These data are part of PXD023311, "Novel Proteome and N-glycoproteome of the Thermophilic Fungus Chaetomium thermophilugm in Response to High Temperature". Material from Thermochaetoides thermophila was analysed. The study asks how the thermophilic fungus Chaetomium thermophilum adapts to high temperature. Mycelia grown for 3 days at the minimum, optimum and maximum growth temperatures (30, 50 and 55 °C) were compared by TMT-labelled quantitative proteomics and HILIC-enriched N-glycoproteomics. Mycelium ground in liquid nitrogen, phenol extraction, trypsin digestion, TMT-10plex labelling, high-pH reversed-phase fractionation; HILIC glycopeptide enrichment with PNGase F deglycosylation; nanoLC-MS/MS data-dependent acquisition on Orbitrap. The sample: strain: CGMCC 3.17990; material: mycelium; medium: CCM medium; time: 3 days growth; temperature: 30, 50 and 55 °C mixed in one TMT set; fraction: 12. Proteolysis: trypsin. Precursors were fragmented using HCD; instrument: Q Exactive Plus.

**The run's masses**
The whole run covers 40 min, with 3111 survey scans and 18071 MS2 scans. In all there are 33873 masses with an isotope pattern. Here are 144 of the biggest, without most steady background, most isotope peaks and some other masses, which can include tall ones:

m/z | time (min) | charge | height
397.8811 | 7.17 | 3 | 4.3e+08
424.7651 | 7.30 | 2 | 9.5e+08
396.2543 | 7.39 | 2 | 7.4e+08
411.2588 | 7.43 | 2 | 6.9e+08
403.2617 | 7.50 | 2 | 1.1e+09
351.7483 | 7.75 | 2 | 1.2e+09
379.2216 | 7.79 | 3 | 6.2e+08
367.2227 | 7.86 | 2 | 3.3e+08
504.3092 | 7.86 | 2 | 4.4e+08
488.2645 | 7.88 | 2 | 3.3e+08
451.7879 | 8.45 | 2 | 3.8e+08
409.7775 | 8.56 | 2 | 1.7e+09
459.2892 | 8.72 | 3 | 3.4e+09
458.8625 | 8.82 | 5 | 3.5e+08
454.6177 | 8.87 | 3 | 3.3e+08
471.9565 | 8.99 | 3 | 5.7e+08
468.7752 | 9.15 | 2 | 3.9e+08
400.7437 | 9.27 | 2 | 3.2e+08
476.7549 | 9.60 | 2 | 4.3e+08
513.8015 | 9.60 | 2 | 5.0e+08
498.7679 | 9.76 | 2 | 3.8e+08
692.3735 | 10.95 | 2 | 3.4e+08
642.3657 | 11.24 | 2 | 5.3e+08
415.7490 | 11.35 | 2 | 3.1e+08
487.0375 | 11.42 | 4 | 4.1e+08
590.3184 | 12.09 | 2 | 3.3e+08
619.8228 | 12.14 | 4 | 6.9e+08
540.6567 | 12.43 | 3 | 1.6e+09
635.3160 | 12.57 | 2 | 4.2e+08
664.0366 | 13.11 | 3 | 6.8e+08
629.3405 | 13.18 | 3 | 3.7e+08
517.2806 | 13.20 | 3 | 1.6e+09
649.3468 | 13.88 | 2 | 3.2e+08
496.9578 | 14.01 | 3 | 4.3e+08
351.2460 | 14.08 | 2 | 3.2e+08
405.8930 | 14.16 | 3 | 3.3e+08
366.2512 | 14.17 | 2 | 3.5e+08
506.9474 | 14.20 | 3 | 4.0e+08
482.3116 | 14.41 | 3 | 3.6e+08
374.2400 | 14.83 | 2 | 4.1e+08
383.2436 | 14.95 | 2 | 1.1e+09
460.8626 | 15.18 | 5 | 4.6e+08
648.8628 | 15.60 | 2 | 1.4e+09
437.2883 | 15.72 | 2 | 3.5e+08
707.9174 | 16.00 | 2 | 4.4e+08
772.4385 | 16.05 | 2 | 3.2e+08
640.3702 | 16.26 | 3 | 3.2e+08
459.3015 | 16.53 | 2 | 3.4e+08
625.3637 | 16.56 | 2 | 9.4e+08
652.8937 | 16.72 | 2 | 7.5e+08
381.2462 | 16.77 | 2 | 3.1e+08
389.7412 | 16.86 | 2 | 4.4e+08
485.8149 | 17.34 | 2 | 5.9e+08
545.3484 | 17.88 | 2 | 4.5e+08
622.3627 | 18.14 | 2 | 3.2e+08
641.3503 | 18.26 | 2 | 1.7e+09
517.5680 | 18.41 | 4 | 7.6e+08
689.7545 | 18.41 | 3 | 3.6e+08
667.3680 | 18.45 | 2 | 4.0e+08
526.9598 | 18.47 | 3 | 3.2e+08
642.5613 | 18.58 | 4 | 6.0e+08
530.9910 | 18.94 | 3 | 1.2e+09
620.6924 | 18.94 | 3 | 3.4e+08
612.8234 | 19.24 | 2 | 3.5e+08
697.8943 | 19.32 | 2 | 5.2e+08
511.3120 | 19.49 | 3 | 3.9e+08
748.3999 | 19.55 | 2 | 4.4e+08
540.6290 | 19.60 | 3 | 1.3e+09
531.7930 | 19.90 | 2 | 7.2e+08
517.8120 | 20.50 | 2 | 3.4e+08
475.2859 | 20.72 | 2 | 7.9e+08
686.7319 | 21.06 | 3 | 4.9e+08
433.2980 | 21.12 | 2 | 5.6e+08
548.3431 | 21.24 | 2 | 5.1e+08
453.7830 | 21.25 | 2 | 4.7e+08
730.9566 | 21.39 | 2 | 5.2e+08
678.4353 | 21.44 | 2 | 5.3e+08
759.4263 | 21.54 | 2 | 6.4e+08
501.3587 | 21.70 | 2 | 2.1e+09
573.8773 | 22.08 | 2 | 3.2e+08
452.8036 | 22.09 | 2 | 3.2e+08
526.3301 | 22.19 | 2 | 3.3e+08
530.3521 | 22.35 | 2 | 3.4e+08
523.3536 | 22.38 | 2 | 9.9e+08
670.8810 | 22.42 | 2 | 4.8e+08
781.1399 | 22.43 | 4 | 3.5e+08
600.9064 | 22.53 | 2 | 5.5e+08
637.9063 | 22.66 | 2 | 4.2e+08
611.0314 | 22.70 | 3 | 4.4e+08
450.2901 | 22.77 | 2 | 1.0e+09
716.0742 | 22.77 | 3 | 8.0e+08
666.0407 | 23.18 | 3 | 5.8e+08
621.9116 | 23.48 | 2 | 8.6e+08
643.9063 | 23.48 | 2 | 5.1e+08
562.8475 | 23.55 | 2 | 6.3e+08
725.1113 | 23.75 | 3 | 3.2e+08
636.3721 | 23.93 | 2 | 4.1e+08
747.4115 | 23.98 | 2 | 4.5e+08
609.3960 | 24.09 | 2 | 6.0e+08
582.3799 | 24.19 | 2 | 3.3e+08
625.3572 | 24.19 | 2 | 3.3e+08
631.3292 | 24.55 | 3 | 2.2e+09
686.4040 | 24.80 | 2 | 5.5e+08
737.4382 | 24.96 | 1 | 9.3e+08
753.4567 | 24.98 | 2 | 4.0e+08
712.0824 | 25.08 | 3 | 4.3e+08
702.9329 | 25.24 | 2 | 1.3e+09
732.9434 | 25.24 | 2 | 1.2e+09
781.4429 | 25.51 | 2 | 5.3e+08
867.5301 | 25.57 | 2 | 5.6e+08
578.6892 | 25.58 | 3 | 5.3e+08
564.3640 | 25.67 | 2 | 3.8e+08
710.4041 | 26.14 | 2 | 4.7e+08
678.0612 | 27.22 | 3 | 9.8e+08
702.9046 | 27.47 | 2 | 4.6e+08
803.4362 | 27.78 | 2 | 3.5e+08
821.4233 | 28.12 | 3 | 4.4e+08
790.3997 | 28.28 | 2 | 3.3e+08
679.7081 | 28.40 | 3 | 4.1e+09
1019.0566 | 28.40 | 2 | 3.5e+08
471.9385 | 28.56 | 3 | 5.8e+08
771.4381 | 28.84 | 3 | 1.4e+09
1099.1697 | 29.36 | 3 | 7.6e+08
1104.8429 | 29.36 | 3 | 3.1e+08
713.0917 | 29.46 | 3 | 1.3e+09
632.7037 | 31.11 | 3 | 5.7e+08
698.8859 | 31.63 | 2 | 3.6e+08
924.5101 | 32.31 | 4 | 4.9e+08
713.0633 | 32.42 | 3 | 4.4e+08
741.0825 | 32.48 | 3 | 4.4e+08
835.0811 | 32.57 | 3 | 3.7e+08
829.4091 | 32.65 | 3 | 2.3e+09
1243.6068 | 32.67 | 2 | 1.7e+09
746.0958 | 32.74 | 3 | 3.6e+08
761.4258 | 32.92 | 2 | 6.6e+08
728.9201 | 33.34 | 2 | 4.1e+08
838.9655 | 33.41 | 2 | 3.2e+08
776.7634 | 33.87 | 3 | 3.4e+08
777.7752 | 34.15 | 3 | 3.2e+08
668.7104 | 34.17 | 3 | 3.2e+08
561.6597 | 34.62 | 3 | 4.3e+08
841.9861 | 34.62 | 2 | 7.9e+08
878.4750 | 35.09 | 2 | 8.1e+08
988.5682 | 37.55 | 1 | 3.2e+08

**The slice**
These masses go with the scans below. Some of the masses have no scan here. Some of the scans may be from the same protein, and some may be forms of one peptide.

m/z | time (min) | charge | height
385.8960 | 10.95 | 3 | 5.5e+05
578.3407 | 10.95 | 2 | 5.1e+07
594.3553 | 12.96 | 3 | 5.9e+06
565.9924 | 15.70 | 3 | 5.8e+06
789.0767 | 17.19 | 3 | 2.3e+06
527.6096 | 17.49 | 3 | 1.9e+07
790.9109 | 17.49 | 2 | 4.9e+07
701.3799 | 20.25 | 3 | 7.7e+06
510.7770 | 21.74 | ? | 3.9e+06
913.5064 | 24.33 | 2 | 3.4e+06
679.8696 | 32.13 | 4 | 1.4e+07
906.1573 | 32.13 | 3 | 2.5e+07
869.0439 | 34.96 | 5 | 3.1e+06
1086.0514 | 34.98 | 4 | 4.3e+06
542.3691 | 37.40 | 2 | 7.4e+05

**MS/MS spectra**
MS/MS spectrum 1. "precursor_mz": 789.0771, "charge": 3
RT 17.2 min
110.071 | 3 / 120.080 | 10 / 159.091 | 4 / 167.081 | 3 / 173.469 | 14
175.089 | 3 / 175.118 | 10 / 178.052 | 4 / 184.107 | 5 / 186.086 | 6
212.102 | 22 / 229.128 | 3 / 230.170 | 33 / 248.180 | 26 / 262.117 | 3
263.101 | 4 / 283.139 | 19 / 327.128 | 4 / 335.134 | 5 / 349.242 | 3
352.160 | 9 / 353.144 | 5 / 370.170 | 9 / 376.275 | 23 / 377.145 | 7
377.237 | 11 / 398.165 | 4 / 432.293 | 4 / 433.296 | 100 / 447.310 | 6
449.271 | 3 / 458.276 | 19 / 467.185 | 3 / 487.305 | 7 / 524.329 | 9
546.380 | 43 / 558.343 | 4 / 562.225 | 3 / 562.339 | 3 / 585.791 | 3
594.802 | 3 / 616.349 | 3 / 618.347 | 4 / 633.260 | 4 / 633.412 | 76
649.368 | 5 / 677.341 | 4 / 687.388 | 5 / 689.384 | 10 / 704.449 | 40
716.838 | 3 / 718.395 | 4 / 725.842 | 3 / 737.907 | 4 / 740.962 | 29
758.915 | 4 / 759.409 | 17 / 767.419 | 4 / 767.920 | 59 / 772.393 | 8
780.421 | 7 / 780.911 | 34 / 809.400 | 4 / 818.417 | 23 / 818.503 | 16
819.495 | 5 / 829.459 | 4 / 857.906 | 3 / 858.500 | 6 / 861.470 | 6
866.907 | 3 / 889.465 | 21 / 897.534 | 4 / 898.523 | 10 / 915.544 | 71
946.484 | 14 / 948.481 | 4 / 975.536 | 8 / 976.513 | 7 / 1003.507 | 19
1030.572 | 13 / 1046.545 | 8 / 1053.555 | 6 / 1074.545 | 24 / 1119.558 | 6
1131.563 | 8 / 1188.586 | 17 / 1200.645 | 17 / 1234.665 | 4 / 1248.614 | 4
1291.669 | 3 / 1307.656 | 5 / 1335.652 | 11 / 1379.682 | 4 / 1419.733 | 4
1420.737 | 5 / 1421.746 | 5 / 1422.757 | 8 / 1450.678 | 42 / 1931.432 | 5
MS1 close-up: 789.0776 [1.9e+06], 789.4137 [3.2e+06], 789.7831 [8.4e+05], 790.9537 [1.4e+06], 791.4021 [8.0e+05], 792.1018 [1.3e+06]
Ranked matches:
#1 AMEK(tmt)EAGGAGGFDPNASIGK(tmt) (very strong, 99%)
Protein: Putative heat shock protein (CTHT_0055270, G0SBY8, Chaetomium thermophilum)
Peak labels: y(1) 376.275; y(2) 433.296; y(3) 546.380; y(4) 633.412; y(5) 704.449; y(7) 915.544; y(7)++ 458.276; y(8) 1030.572; y(10) 1234.665; y(13) 1419.733; b(4) 689.384; b(6) 889.465; b(7) 946.484; b(8) 1003.507; b(9) 1074.545; b(10) 1131.563; b(11) 1188.586; b(11)++ 594.802; b(12) 1335.652; b(13) 1450.678; b(13)++ 725.842; b(16)++ 866.907; y(7)-H2O 897.534; y(7)-NH3 898.523; y(7)-H2O++ 449.271; b(11)-H2O++ 585.791; b(13)-H2O++ 716.838; b(16)-H2O++ 857.906; a(2) 175.089; a(6) 861.470; a(9) 1046.545; a(12) 1307.656; PN-CO internal 184.107; NA internal 186.086; PN internal 212.102; GGF internal 262.117; FD internal 263.101; PNA internal 283.139; DPN internal 327.128; PNAS internal 370.170; GGFD internal 377.145; DPNA internal 398.165; EK(tmt) internal 487.305; K(tmt)EA internal 558.343; EK(tmt)E internal 616.349; MEK(tmt) internal 618.347; EK(tmt)EA internal 687.388; immonium F 120.080; whole tag 230.170; y(13) M+1 1420.737; y(13) M+2 1421.746; y(13) M+3 1422.757

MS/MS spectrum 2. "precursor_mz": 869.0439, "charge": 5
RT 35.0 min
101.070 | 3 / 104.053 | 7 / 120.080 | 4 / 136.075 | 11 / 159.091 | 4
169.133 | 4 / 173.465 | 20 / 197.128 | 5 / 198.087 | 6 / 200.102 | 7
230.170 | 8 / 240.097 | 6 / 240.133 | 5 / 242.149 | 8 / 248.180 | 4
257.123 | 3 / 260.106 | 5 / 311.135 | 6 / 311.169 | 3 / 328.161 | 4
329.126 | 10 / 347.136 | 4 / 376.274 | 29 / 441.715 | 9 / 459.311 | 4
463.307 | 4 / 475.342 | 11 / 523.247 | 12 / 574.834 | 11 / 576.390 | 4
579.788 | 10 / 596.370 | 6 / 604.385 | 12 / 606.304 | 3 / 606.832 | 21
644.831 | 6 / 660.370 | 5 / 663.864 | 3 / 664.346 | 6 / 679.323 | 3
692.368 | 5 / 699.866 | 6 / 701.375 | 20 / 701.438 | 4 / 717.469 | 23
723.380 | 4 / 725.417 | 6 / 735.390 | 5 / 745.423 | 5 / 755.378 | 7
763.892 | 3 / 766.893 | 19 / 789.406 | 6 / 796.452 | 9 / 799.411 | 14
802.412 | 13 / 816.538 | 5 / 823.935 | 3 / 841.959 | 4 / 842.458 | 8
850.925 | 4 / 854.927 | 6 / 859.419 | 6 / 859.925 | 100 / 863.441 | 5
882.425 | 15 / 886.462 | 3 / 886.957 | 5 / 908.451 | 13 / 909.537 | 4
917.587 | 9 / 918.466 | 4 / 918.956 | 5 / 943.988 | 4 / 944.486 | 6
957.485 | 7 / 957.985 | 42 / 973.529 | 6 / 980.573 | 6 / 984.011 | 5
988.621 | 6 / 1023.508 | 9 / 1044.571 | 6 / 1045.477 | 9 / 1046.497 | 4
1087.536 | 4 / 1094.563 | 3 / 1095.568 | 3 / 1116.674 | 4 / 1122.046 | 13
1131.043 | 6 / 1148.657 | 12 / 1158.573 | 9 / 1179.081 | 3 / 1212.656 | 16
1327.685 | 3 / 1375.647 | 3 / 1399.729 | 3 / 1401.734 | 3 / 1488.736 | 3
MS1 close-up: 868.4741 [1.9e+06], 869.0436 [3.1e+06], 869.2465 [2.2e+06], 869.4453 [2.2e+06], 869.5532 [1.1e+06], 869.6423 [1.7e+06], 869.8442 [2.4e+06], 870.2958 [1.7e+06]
Ranked matches:
#1 (tmt)-LMRDPDIMSIMADPVMQSILQQAQADPAALAEHM(ox)K(tmt) picked at isotope +1 (very strong, 98%)
Protein: Putative heat shock protein (CTHT_0055270, G0SBY8, Chaetomium thermophilum)
Peak labels: y(1) 376.274; y(3) 660.370; y(4) 789.406; y(6) 973.529; y(7) 1044.571; y(9) 1212.656; y(9)++ 606.832; y(10) 1327.685; y(10)++ 664.346; y(11)++ 699.866; y(12)++ 763.892; y(13)++ 799.411; y(14)++ 863.441; y(16)++ 984.011; b(4) 745.423; b(9)++ 644.831; b(10) 1401.734; b(10)++ 701.375; b(11)++ 766.893; b(12)++ 802.412; b(13)++ 859.925; b(14)++ 908.451; b(15)++ 957.985; b(16)++ 1023.508; b(17)++ 1087.536; b(18)++ 1131.043; y(2)-CH4SO 459.311; y(3)-CH4SO 596.370; y(4)-CH4SO 725.417; y(5)-CH4SO 796.452; y(6)-CH4SO 909.537; y(7)-CH4SO 980.573; y(9)-CH4SO 1148.657; y(9)-CH4SO++ 574.834; y(12)-NH3++ 755.378; y(14)-NH3++ 854.927; y(15)-H2O++ 918.466; y(15)-NH3++ 918.956; b(10)-H2O++ 692.368; b(13)-H2O++ 850.925; b(18)-H2O++ 1122.046; b(19)-NH3++ 1179.081; PV-CO internal 169.133; PV internal 197.128; QA internal 200.102; PAA internal 240.133; LQ internal 242.149; QQ internal 257.123; MQ internal 260.106; QQA internal 328.161; MQS-H2O internal 329.126; MQS internal 347.136; immonium Q 101.070; immonium M 104.053; whole tag 230.170

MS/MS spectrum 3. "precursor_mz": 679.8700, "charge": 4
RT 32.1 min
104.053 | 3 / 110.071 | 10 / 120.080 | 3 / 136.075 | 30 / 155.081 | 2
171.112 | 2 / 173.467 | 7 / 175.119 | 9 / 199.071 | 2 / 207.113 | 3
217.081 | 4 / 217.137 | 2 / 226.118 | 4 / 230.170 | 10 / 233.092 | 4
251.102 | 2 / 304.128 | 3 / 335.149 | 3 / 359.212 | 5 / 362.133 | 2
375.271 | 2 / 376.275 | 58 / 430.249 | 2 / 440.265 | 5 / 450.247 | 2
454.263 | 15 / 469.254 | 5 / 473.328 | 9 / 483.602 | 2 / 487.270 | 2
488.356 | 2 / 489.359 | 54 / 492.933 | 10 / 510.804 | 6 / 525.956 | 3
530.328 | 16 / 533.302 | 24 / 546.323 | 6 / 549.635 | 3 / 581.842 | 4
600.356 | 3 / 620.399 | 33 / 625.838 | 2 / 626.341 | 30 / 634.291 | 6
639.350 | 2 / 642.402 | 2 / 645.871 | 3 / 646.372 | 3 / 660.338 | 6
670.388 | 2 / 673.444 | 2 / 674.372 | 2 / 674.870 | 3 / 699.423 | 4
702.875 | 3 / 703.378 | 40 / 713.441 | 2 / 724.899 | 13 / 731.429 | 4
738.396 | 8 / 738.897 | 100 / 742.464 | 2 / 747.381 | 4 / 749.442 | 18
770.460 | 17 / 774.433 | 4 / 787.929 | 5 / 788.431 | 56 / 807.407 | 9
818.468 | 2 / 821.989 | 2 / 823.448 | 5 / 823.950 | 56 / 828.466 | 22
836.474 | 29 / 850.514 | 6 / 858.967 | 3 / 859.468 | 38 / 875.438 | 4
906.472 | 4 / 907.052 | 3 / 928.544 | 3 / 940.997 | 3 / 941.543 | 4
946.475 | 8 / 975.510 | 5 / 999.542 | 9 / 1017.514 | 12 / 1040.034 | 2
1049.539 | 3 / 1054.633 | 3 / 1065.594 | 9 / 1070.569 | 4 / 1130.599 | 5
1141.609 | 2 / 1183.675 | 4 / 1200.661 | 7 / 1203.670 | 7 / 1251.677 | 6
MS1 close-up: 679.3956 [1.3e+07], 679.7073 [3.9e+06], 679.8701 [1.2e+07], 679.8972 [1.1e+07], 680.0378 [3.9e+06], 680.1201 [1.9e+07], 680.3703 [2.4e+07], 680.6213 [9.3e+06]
Ranked matches:
#1 (tmt)-FK(tmt)ESDWPGAVAAYSEMIK(tmt) (very strong, 99%)
Protein: Putative heat shock protein (CTHT_0055270, G0SBY8, Chaetomium thermophilum)
Peak labels: y(1) 376.275; y(2) 489.359; y(3) 620.399; y(4) 749.442; y(5) 836.474; y(6) 999.542; y(7) 1070.569; y(8) 1141.609; b(5) 1065.594; b(5)++ 533.302; b(6) 1251.677; b(6)++ 626.341; b(7)++ 674.870; b(8)++ 703.378; b(9)++ 738.897; b(10)++ 788.431; b(11)++ 823.950; b(12)++ 859.468; b(13)++ 940.997; y(4)-H2O 731.429; y(5)-H2O 818.468; y(14)-NH3++ 875.438; b(14)-H2O++ 975.510; b(15)-H2O++ 1040.034; PG internal 155.081; AV internal 171.112; ES-H2O internal 199.071; ES internal 217.081; PGA internal 226.118; YS-H2O internal 233.092; YS internal 251.102; immonium M 104.053; immonium F 120.080; immonium Y 136.075; whole tag 230.170
Another precursor seems to contribute: (tmt)-ALVEGAHLAAQLGLEC(cam)R, 3+, precursor 679.71. Ions: y(1) 175.119; y(2) 335.149; b(4) 642.402; b(5) 699.423; y(6) 747.381; b(6) 770.460; y(8) 946.475; y(9) 1017.514; y(10) 1130.599

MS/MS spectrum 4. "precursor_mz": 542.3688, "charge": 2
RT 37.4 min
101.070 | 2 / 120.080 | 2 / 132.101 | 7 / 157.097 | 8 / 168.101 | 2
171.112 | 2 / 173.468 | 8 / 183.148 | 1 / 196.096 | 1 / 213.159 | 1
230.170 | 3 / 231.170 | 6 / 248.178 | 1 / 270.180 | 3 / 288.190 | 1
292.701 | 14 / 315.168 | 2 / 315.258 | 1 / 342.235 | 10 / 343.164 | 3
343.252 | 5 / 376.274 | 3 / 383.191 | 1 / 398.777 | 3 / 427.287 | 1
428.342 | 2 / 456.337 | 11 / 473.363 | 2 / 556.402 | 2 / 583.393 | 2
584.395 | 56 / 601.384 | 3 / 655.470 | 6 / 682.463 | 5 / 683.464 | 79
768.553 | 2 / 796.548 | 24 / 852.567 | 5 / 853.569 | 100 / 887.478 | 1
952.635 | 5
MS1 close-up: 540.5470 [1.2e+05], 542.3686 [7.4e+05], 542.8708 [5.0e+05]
Ranked matches:
#1 (tmt)-LIQVLGVL (very strong, 99%)
Protein: Putative heat shock protein (CTHT_0055270, G0SBY8, Chaetomium thermophilum)
Peak labels: y(1) 132.101; y(2) 231.170; y(3) 288.190; b(1) 343.252; b(2) 456.337; b(3) 584.395; b(4) 683.464; b(5) 796.548; b(6) 853.569; b(7) 952.635; y(2)-H2O 213.159; y(3)-H2O 270.180; a(1) 315.258; a(2) 428.342; a(3) 556.402; a(4) 655.470; a(5) 768.553; GV internal 157.097; LG internal 171.112; immonium Q 101.070; whole tag 230.170

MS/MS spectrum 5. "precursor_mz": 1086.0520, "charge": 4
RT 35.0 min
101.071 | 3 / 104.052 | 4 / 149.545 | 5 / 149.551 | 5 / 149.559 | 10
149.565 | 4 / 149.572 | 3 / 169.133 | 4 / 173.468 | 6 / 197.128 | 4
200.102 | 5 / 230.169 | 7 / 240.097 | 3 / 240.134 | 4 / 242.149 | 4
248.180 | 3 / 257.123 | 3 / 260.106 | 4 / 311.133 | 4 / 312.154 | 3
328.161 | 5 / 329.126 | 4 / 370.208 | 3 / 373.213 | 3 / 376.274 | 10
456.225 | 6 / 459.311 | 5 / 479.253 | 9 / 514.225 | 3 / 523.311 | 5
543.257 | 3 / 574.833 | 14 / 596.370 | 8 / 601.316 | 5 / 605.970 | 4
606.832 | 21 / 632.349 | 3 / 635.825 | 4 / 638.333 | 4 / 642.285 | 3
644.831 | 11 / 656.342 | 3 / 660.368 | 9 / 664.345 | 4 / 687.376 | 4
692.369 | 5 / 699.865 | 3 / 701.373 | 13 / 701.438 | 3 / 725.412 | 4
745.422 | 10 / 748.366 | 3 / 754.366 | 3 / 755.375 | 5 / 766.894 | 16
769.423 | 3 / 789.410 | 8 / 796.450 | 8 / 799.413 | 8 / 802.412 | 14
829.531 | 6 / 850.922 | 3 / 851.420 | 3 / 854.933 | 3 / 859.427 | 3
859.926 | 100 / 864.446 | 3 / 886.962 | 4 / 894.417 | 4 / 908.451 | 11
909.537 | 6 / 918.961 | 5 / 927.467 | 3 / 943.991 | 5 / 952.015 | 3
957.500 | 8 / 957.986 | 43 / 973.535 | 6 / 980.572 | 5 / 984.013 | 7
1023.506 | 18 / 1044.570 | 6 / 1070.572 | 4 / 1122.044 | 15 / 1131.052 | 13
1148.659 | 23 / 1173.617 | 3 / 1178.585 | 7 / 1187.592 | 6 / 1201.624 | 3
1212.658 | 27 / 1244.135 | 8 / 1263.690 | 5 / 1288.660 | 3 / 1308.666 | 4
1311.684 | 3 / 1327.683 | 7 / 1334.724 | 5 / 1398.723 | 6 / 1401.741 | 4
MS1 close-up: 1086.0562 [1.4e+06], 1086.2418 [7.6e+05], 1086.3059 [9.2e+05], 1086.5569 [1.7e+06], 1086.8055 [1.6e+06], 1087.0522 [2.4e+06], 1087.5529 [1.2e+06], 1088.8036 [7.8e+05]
Ranked matches:
#1 (tmt)-LMRDPDIMSIMADPVMQSILQQAQADPAALAEHM(ox)K(tmt) picked at isotope +1 (very strong, 98%)
Protein: Putative heat shock protein (CTHT_0055270, G0SBY8, Chaetomium thermophilum)
Peak labels: y(1) 376.274; y(2) 523.311; y(3) 660.368; y(4) 789.410; y(6) 973.535; y(7) 1044.570; y(9) 1212.658; y(9)++ 606.832; y(10) 1327.683; y(10)++ 664.345; y(11) 1398.723; y(11)++ 699.865; y(13)++ 799.413; y(15)++ 927.467; y(16)++ 984.013; y(16)+++ 656.342; y(22)++ 1311.684; b(4) 745.422; b(4)++ 373.213; b(6) 957.500; b(6)++ 479.253; b(8) 1201.624; b(8)++ 601.316; b(9) 1288.660; b(9)++ 644.831; b(10) 1401.741; b(10)++ 701.373; b(11)++ 766.894; b(12)++ 802.412; b(13)++ 859.926; b(14)++ 908.451; b(15)++ 957.986; b(16)++ 1023.506; b(18)++ 1131.052; b(19)++ 1187.592; b(20)++ 1244.135; y(2)-CH4SO 459.311; y(3)-CH4SO 596.370; y(4)-CH4SO 725.412; y(5)-CH4SO 796.450; y(6)-CH4SO 909.537; y(7)-CH4SO 980.572; y(9)-CH4SO 1148.659; y(9)-CH4SO++ 574.833; y(10)-CH4SO 1263.690; y(10)-CH4SO++ 632.349; y(11)-CH4SO 1334.724; y(12)-NH3++ 755.375; y(14)-NH3++ 854.933; y(15)-NH3++ 918.961; y(16)-CH4SO++ 952.015; b(9)-H2O++ 635.825; b(10)-H2O++ 692.369; b(13)-H2O++ 850.922; b(13)-NH3++ 851.420; b(18)-H2O++ 1122.044; b(19)-H2O++ 1178.585; PV-CO internal 169.133; PV internal 197.128; QA internal 200.102; PAA internal 240.134; LQ internal 242.149; QQ internal 257.123; MQ internal 260.106; DPV internal 312.154; QQA internal 328.161; LQQ internal 370.208; PVMQ internal 456.225; PVMQS internal 543.257; immonium Q 101.071; immonium M 104.052; whole tag 230.169

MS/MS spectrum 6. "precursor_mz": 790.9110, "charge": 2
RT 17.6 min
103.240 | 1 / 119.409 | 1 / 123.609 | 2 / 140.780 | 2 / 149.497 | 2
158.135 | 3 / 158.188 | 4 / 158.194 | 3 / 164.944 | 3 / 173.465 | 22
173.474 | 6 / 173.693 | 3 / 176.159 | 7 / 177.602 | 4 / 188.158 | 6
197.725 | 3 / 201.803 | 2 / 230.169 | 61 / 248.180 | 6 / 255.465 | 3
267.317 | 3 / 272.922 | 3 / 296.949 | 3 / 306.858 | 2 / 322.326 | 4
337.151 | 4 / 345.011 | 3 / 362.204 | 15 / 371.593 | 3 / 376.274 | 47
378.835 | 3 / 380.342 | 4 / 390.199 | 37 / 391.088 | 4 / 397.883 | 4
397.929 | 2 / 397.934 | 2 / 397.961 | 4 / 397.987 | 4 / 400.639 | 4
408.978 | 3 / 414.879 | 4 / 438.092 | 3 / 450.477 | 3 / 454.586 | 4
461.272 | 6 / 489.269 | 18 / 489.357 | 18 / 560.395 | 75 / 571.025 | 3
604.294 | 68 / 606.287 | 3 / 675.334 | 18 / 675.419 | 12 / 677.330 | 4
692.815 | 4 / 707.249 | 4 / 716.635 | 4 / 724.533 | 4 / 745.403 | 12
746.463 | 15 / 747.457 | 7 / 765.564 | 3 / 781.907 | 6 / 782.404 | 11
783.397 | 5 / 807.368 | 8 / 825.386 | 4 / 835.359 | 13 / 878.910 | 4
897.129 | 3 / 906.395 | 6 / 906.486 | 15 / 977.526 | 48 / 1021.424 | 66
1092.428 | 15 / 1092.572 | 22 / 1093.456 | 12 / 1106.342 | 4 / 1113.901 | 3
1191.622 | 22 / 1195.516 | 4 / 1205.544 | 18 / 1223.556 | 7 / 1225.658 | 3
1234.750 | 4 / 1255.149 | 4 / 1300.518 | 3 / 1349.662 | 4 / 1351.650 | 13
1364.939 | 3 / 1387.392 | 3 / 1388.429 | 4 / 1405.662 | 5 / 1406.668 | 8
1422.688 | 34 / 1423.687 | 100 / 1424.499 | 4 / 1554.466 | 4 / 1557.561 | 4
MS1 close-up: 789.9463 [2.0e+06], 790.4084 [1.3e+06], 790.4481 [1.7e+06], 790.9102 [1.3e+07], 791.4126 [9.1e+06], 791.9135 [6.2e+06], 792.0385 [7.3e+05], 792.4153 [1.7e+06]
Ranked matches:
#1 (tmt)-C(cam)VDAC(cam)ADALK(tmt) (very strong, 99%)
Protein: Putative heat shock protein (CTHT_0055270, G0SBY8, Chaetomium thermophilum)
Peak labels: y(1) 376.274; y(2) 489.357; y(3) 560.395; y(4) 675.419; y(5) 746.463; y(6) 906.486; y(7) 977.526; y(9) 1191.622; b(1) 390.199; b(2) 489.269; b(3) 604.294; b(4) 675.334; b(5) 835.359; b(6) 906.395; b(7) 1021.424; b(9) 1205.544; a(1) 362.204; a(2) 461.272; a(5) 807.368; p-H2O++ 781.907; p-NH3++ 782.404; whole tag 230.169

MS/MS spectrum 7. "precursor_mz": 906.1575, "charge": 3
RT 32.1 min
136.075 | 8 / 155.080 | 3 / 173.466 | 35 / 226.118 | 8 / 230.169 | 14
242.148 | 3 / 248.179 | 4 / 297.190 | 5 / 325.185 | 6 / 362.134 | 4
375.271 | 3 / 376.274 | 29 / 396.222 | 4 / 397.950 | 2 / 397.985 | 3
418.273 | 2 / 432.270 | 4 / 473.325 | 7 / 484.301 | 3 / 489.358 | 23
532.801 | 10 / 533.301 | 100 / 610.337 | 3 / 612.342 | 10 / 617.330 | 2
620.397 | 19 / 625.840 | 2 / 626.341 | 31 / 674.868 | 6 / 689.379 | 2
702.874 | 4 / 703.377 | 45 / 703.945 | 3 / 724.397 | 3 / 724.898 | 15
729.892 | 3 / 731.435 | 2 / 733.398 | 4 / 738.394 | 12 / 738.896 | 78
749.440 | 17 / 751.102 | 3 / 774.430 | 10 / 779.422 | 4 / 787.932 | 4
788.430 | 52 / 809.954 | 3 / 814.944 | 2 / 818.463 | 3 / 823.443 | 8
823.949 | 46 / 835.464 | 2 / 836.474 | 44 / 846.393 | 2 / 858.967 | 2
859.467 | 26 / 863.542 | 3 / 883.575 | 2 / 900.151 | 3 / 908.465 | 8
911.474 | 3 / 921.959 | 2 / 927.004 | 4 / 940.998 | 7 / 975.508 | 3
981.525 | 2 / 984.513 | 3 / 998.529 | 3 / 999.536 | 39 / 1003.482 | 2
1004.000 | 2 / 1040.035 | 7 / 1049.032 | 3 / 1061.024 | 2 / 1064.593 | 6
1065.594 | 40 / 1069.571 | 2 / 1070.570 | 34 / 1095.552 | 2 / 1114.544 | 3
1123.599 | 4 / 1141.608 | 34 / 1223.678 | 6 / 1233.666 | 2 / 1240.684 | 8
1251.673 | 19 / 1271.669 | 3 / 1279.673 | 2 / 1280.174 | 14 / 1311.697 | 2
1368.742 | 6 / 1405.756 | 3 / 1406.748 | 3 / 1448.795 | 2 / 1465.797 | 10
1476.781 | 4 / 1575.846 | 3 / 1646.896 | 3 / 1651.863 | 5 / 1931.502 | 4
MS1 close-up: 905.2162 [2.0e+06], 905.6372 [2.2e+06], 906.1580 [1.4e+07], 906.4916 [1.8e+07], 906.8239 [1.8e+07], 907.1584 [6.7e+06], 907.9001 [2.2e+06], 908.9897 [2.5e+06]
Same neutral mass as scan 3, at another charge and at about the same time. Shared peaks include that scan's y(1), y(2), y(3), y(4), y(5), y(6), y(7) and y(8).
Ranked matches:
#1 (tmt)-FK(tmt)ESDWPGAVAAYSEMIK(tmt) (very strong, 99%)
Protein: Putative heat shock protein (CTHT_0055270, G0SBY8, Chaetomium thermophilum)
Peak labels: y(1) 376.274; y(2) 489.358; y(3) 620.397; y(4) 749.440; y(5) 836.474; y(6) 999.536; y(7) 1070.570; y(8) 1141.608; y(9) 1240.684; y(11) 1368.742; y(12) 1465.797; y(12)++ 733.398; y(13) 1651.863; b(3) 863.542; b(3)++ 432.270; b(5) 1065.594; b(5)++ 533.301; b(6) 1251.673; b(6)++ 626.341; b(7)++ 674.868; b(8) 1405.756; b(8)++ 703.377; b(9) 1476.781; b(9)++ 738.896; b(10) 1575.846; b(10)++ 788.430; b(11) 1646.896; b(11)++ 823.949; b(12)++ 859.467; b(13)++ 940.998; b(14)++ 984.513; b(15)++ 1049.032; y(4)-H2O 731.435; y(5)-H2O 818.463; y(6)-H2O 981.525; y(8)-H2O 1123.599; y(12)-H2O++ 724.397; b(6)-H2O 1233.666; b(6)-H2O++ 617.330; b(9)-H2O++ 729.892; b(10)-H2O++ 779.422; b(11)-H2O++ 814.944; b(14)-H2O++ 975.508; b(15)-H2O++ 1040.035; a(6) 1223.678; a(9) 1448.795; p-H2O+++ 900.151; PG internal 155.080; PGA internal 226.118; AVA internal 242.148; PGAV internal 325.185; PGAVA internal 396.222; immonium Y 136.075; whole tag 230.169; b(8) M+1 1406.748

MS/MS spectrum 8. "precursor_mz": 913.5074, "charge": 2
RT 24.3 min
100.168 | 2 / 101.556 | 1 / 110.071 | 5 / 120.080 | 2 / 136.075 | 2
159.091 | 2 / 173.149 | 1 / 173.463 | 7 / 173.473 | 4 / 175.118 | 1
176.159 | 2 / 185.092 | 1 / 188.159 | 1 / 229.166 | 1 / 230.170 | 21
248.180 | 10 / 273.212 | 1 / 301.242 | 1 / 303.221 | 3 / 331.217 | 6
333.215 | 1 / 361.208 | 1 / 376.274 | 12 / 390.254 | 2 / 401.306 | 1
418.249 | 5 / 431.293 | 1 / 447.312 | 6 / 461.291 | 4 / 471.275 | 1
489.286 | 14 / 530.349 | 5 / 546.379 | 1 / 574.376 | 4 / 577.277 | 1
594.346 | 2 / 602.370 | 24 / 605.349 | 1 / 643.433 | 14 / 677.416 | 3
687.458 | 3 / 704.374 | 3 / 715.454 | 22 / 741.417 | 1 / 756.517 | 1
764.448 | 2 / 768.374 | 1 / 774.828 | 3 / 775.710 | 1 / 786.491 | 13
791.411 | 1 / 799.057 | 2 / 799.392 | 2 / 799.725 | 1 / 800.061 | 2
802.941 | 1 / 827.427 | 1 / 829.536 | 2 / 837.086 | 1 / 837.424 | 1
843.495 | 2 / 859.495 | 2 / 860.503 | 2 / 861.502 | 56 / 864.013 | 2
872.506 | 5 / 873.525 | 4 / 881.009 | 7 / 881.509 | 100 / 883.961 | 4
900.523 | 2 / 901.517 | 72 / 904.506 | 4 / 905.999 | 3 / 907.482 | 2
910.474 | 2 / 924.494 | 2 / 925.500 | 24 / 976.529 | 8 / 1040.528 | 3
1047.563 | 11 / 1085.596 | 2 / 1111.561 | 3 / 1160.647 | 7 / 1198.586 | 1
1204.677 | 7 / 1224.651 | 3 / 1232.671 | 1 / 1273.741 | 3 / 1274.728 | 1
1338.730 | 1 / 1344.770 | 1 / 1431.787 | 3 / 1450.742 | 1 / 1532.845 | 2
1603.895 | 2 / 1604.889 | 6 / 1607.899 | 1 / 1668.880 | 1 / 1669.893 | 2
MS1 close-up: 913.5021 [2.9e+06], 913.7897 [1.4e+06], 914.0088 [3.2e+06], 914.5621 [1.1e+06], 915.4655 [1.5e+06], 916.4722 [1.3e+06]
Ranked matches:
#1 (tmt)-TSALLADPSFM(ox)AK(tmt) (very strong, 99%)
Protein: Putative heat shock protein (CTHT_0055270, G0SBY8, Chaetomium thermophilum)
Peak labels: y(1) 376.274; y(2) 447.312; y(3) 594.346; y(4) 741.417; y(6) 925.500; y(7) 1040.528; y(8) 1111.561; y(9) 1224.651; b(1) 331.217; b(2) 418.249; b(3) 489.286; b(4) 602.370; b(5) 715.454; b(6) 786.491; b(7) 901.517; b(9) 1085.596; b(10) 1232.671; b(12) 1450.742; y(3)-CH4SO 530.349; y(4)-CH4SO 677.416; y(5)-CH4SO 764.448; y(6)-CH4SO 861.502; y(6)-H2O 907.482; y(7)-CH4SO 976.529; y(8)-CH4SO 1047.563; y(9)-CH4SO 1160.647; y(10)-CH4SO 1273.741; y(11)-CH4SO 1344.770; b(3)-H2O 471.275; a(1) 303.221; a(2) 390.254; a(3) 461.291; a(4) 574.376; a(5) 687.458; a(7) 873.525; a(10) 1204.677; p-CH4SO++ 881.509; p-H2O++ 904.506; immonium F 120.080; whole tag 230.170

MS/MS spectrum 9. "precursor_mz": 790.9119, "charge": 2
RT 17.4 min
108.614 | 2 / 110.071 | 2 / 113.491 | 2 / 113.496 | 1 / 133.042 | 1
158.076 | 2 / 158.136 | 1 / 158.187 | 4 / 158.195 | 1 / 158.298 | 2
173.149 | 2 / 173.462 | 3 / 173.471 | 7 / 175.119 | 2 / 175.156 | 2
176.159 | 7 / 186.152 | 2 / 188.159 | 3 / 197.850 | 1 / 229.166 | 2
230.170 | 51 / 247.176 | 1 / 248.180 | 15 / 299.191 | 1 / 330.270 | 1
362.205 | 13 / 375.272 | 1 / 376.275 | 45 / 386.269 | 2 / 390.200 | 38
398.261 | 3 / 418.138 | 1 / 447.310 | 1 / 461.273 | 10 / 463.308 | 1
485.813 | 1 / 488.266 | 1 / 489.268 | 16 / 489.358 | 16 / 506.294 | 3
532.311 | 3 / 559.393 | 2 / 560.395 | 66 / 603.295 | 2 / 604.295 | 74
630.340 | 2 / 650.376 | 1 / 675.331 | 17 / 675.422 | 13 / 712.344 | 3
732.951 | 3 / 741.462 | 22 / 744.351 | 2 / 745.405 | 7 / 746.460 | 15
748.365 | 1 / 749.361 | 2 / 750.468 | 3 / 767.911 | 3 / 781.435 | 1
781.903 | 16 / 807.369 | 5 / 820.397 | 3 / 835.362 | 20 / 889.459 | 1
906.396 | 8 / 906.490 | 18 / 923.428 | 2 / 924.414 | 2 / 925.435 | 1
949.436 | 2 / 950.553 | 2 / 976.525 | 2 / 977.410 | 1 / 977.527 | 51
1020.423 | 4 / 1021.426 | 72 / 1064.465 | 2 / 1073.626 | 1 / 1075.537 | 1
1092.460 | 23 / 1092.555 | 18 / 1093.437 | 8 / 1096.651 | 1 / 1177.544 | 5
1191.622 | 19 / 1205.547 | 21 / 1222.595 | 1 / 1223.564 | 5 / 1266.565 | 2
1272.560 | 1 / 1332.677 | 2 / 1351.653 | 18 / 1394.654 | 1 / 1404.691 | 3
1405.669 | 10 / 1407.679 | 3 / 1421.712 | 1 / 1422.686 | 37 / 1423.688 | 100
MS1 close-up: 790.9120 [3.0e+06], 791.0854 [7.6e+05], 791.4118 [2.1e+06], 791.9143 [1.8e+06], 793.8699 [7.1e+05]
The same precursor as scan 6 and at about the same time. Shared peaks include scan 6's y(1), y(2), y(3), y(4), y(5), y(6), y(7) and y(9).
Ranked matches:
#1 (tmt)-C(cam)VDAC(cam)ADALK(tmt) (very strong, 99%)
Protein: Putative heat shock protein (CTHT_0055270, G0SBY8, Chaetomium thermophilum)
Peak labels: y(1) 376.275; y(2) 489.358; y(3) 560.395; y(4) 675.422; y(5) 746.460; y(6) 906.490; y(7) 977.527; y(8) 1092.555; y(9) 1191.622; b(1) 390.200; b(2) 489.268; b(3) 604.295; b(4) 675.331; b(5) 835.362; b(6) 906.396; b(7) 1021.426; b(8) 1092.460; b(9) 1205.547; y(6)-NH3 889.459; y(8)-NH3 1075.537; a(1) 362.205; a(2) 461.273; a(5) 807.369; a(8) 1064.465; a(9) 1177.544; p-H2O++ 781.903; DAC(cam)A internal 418.138; immonium C(cam) 133.042; whole tag 230.170

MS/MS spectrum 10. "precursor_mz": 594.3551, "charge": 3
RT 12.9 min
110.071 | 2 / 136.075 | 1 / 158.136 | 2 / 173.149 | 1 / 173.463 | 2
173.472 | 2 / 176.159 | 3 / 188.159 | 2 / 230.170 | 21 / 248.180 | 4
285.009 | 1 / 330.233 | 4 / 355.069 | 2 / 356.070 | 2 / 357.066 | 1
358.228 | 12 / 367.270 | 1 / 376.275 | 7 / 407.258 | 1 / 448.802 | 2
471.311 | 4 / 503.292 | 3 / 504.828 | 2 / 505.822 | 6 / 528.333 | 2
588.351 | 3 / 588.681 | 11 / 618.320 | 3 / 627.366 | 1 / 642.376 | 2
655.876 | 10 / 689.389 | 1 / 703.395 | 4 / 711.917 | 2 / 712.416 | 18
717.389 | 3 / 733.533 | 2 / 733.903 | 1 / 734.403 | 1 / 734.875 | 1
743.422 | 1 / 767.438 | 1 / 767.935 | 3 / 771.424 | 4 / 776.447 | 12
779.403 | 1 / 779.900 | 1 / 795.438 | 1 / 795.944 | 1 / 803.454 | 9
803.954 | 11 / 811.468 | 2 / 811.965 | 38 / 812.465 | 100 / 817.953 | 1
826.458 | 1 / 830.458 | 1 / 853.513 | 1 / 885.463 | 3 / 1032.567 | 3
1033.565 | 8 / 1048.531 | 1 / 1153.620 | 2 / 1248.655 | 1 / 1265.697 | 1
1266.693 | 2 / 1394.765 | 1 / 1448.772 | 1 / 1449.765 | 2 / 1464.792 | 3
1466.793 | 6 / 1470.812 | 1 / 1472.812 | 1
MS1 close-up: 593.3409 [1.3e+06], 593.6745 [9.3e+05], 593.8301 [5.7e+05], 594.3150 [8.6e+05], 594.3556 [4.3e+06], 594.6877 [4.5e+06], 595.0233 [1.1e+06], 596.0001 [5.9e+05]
Ranked matches:
#1 (tmt)-QLGNENYK(tmt)K(tmt) (very strong, 99%)
Protein: Putative heat shock protein (CTHT_0055270, G0SBY8, Chaetomium thermophilum)
Peak labels: y(1) 376.275; y(2) 733.533; y(2)++ 367.270; y(3)++ 448.802; y(4)++ 505.822; y(6)++ 627.366; y(7)++ 655.876; y(8)++ 712.416; b(1) 358.228; b(2) 471.311; b(3) 528.333; b(4) 642.376; b(5) 771.424; b(6) 885.463; b(7) 1048.531; b(8)++ 703.395; a(1) 330.233; a(5) 743.422; p-H2O+++ 588.351; p-NH3+++ 588.681; immonium Y 136.075; whole tag 230.170

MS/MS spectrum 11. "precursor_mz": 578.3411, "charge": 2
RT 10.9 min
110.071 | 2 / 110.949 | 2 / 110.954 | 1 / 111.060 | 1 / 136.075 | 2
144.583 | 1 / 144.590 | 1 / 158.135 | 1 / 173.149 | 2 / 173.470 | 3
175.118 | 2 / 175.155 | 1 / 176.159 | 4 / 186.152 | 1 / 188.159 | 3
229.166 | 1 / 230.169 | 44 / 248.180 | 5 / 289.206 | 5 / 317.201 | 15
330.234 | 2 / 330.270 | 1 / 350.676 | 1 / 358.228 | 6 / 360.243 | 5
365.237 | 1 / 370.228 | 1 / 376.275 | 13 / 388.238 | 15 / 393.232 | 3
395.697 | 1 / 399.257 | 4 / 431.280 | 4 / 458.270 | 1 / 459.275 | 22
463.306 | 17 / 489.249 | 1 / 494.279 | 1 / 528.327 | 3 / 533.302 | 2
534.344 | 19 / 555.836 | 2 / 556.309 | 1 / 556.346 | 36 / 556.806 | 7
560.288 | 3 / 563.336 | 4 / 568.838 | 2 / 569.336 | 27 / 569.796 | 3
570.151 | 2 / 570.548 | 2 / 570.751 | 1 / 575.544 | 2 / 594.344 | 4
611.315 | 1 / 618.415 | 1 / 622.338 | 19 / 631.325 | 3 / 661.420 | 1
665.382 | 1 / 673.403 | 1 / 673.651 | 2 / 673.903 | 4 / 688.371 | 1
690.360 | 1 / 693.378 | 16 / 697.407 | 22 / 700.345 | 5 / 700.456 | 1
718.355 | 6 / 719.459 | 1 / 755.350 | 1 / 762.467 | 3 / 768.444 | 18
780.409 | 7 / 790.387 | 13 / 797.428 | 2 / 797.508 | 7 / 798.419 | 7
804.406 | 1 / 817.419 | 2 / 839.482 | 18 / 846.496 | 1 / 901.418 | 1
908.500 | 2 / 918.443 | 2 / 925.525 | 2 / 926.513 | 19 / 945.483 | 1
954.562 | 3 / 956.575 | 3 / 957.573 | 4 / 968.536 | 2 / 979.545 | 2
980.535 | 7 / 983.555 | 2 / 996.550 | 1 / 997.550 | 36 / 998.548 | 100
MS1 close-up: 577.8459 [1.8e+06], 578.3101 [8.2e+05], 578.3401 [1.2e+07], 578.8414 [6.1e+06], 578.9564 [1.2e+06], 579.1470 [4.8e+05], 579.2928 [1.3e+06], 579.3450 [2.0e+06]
Ranked matches:
#1 (tmt)-SAAYASK(tmt) (very strong, 99%)
Protein: Putative heat shock protein (CTHT_0055270, G0SBY8, Chaetomium thermophilum)
Peak labels: y(1) 376.275; y(2) 463.306; y(3) 534.344; y(4) 697.407; y(5) 768.444; y(6) 839.482; b(1) 317.201; b(2) 388.238; b(3) 459.275; b(4) 622.338; b(5) 693.378; b(6) 780.409; b(2)-H2O 370.228; a(1) 289.206; a(2) 360.243; a(3) 431.280; a(4) 594.344; a(5) 665.382; p-H2O++ 569.336; immonium Y 136.075; whole tag 230.169

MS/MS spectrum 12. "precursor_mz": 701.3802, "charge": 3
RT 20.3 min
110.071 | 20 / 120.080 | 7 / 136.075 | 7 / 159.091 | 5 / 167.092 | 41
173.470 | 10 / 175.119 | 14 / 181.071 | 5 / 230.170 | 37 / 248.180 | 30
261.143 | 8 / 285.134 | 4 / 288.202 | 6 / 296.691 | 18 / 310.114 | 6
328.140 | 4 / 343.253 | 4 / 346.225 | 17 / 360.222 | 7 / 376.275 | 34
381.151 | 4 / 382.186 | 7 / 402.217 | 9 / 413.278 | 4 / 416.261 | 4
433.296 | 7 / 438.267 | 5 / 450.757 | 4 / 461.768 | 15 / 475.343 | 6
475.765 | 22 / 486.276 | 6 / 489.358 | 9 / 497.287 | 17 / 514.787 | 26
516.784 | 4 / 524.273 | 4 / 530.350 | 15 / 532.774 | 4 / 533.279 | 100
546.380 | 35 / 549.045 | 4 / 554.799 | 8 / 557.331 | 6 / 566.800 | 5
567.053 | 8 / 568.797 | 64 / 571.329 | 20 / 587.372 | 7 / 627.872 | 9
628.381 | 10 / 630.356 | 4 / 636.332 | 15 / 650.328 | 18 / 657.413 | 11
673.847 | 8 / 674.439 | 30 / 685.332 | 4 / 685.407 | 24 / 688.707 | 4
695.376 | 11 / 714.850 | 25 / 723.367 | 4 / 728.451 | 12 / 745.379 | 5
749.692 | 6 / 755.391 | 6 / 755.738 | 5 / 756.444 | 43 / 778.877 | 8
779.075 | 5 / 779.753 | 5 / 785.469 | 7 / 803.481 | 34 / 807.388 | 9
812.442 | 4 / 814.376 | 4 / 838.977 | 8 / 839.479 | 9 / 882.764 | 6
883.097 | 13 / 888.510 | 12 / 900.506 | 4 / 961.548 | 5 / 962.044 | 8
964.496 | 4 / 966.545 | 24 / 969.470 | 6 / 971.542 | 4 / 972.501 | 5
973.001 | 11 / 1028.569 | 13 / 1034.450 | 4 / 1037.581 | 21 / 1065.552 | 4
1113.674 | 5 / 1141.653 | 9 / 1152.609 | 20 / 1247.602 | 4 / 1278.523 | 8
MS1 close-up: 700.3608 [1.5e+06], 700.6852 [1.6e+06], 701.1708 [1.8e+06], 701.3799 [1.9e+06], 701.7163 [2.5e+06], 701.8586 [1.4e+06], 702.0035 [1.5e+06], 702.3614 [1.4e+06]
Ranked matches:
#1 (tmt)-GDLLGAH(cam)DAYEQGLK(tmt) (strong, 90%)
Protein: Putative heat shock protein (CTHT_0055270, G0SBY8, Chaetomium thermophilum)
Peak labels: y(1) 376.275; y(2) 489.358; y(3) 546.380; y(4) 674.439; y(5) 803.481; y(6) 966.545; y(7) 1037.581; y(8) 1152.609; y(9)++ 673.847; b(2) 402.217; b(4) 628.381; b(5) 685.407; b(6) 756.444; b(7)++ 475.765; b(8) 1065.552; b(8)++ 533.279; b(9)++ 568.797; b(10)++ 650.328; b(11)++ 714.850; b(12)++ 778.877; b(13)++ 807.388; y(4)-NH3 657.413; y(5)-H2O 785.469; b(3)-H2O 497.287; b(8)-H2O++ 524.273; a(6) 728.451; p-H2O+++ 695.376; H(cam)D internal 310.114; AH(cam)D internal 381.151; immonium H 110.071; immonium Y 136.075; whole tag 230.170

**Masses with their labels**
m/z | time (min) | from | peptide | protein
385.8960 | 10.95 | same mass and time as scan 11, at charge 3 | (tmt)-SAAYASK(tmt) | Putative heat shock protein (G0SBY8)
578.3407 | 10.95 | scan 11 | (tmt)-SAAYASK(tmt) | Putative heat shock protein (G0SBY8)
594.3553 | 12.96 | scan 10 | (tmt)-QLGNENYK(tmt)K(tmt) | Putative heat shock protein (G0SBY8)
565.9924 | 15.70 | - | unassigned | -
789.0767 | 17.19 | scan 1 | AMEK(tmt)EAGGAGGFDPNASIGK(tmt) | Putative heat shock protein (G0SBY8)
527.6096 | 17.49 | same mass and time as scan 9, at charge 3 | (tmt)-C(cam)VDAC(cam)ADALK(tmt) | Putative heat shock protein (G0SBY8)
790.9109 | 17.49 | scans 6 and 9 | (tmt)-C(cam)VDAC(cam)ADALK(tmt) | Putative heat shock protein (G0SBY8)
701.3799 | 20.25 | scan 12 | (tmt)-GDLLGAH(cam)DAYEQGLK(tmt) | Putative heat shock protein (G0SBY8)
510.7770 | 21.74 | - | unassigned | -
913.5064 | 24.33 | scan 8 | (tmt)-TSALLADPSFM(ox)AK(tmt) | Putative heat shock protein (G0SBY8)
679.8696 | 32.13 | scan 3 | (tmt)-FK(tmt)ESDWPGAVAAYSEMIK(tmt) | Putative heat shock protein (G0SBY8)
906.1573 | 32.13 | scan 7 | (tmt)-FK(tmt)ESDWPGAVAAYSEMIK(tmt) | Putative heat shock protein (G0SBY8)
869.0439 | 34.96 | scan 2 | (tmt)-LMRDPDIMSIMADPVMQSILQQAQADPAALAEHM(ox)K(tmt) picked at isotope +1 | Putative heat shock protein (G0SBY8)
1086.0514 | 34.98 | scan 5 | (tmt)-LMRDPDIMSIMADPVMQSILQQAQADPAALAEHM(ox)K(tmt) picked at isotope +1 | Putative heat shock protein (G0SBY8)
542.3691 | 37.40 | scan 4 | (tmt)-LIQVLGVL | Putative heat shock protein (G0SBY8)

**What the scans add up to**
- Scans 1, 2, 3, 4, 5, 6, 7, 8, 9, 10, 11 and 12: 9 peptides of Putative heat shock protein (CTHT_0055270, G0SBY8, Chaetomium thermophilum). These scans cover residues 45-51, 86-100, 118-137, 154-166, 186-193, 262-270, 402-419, 478-487 and 528-562 of its 583 residues.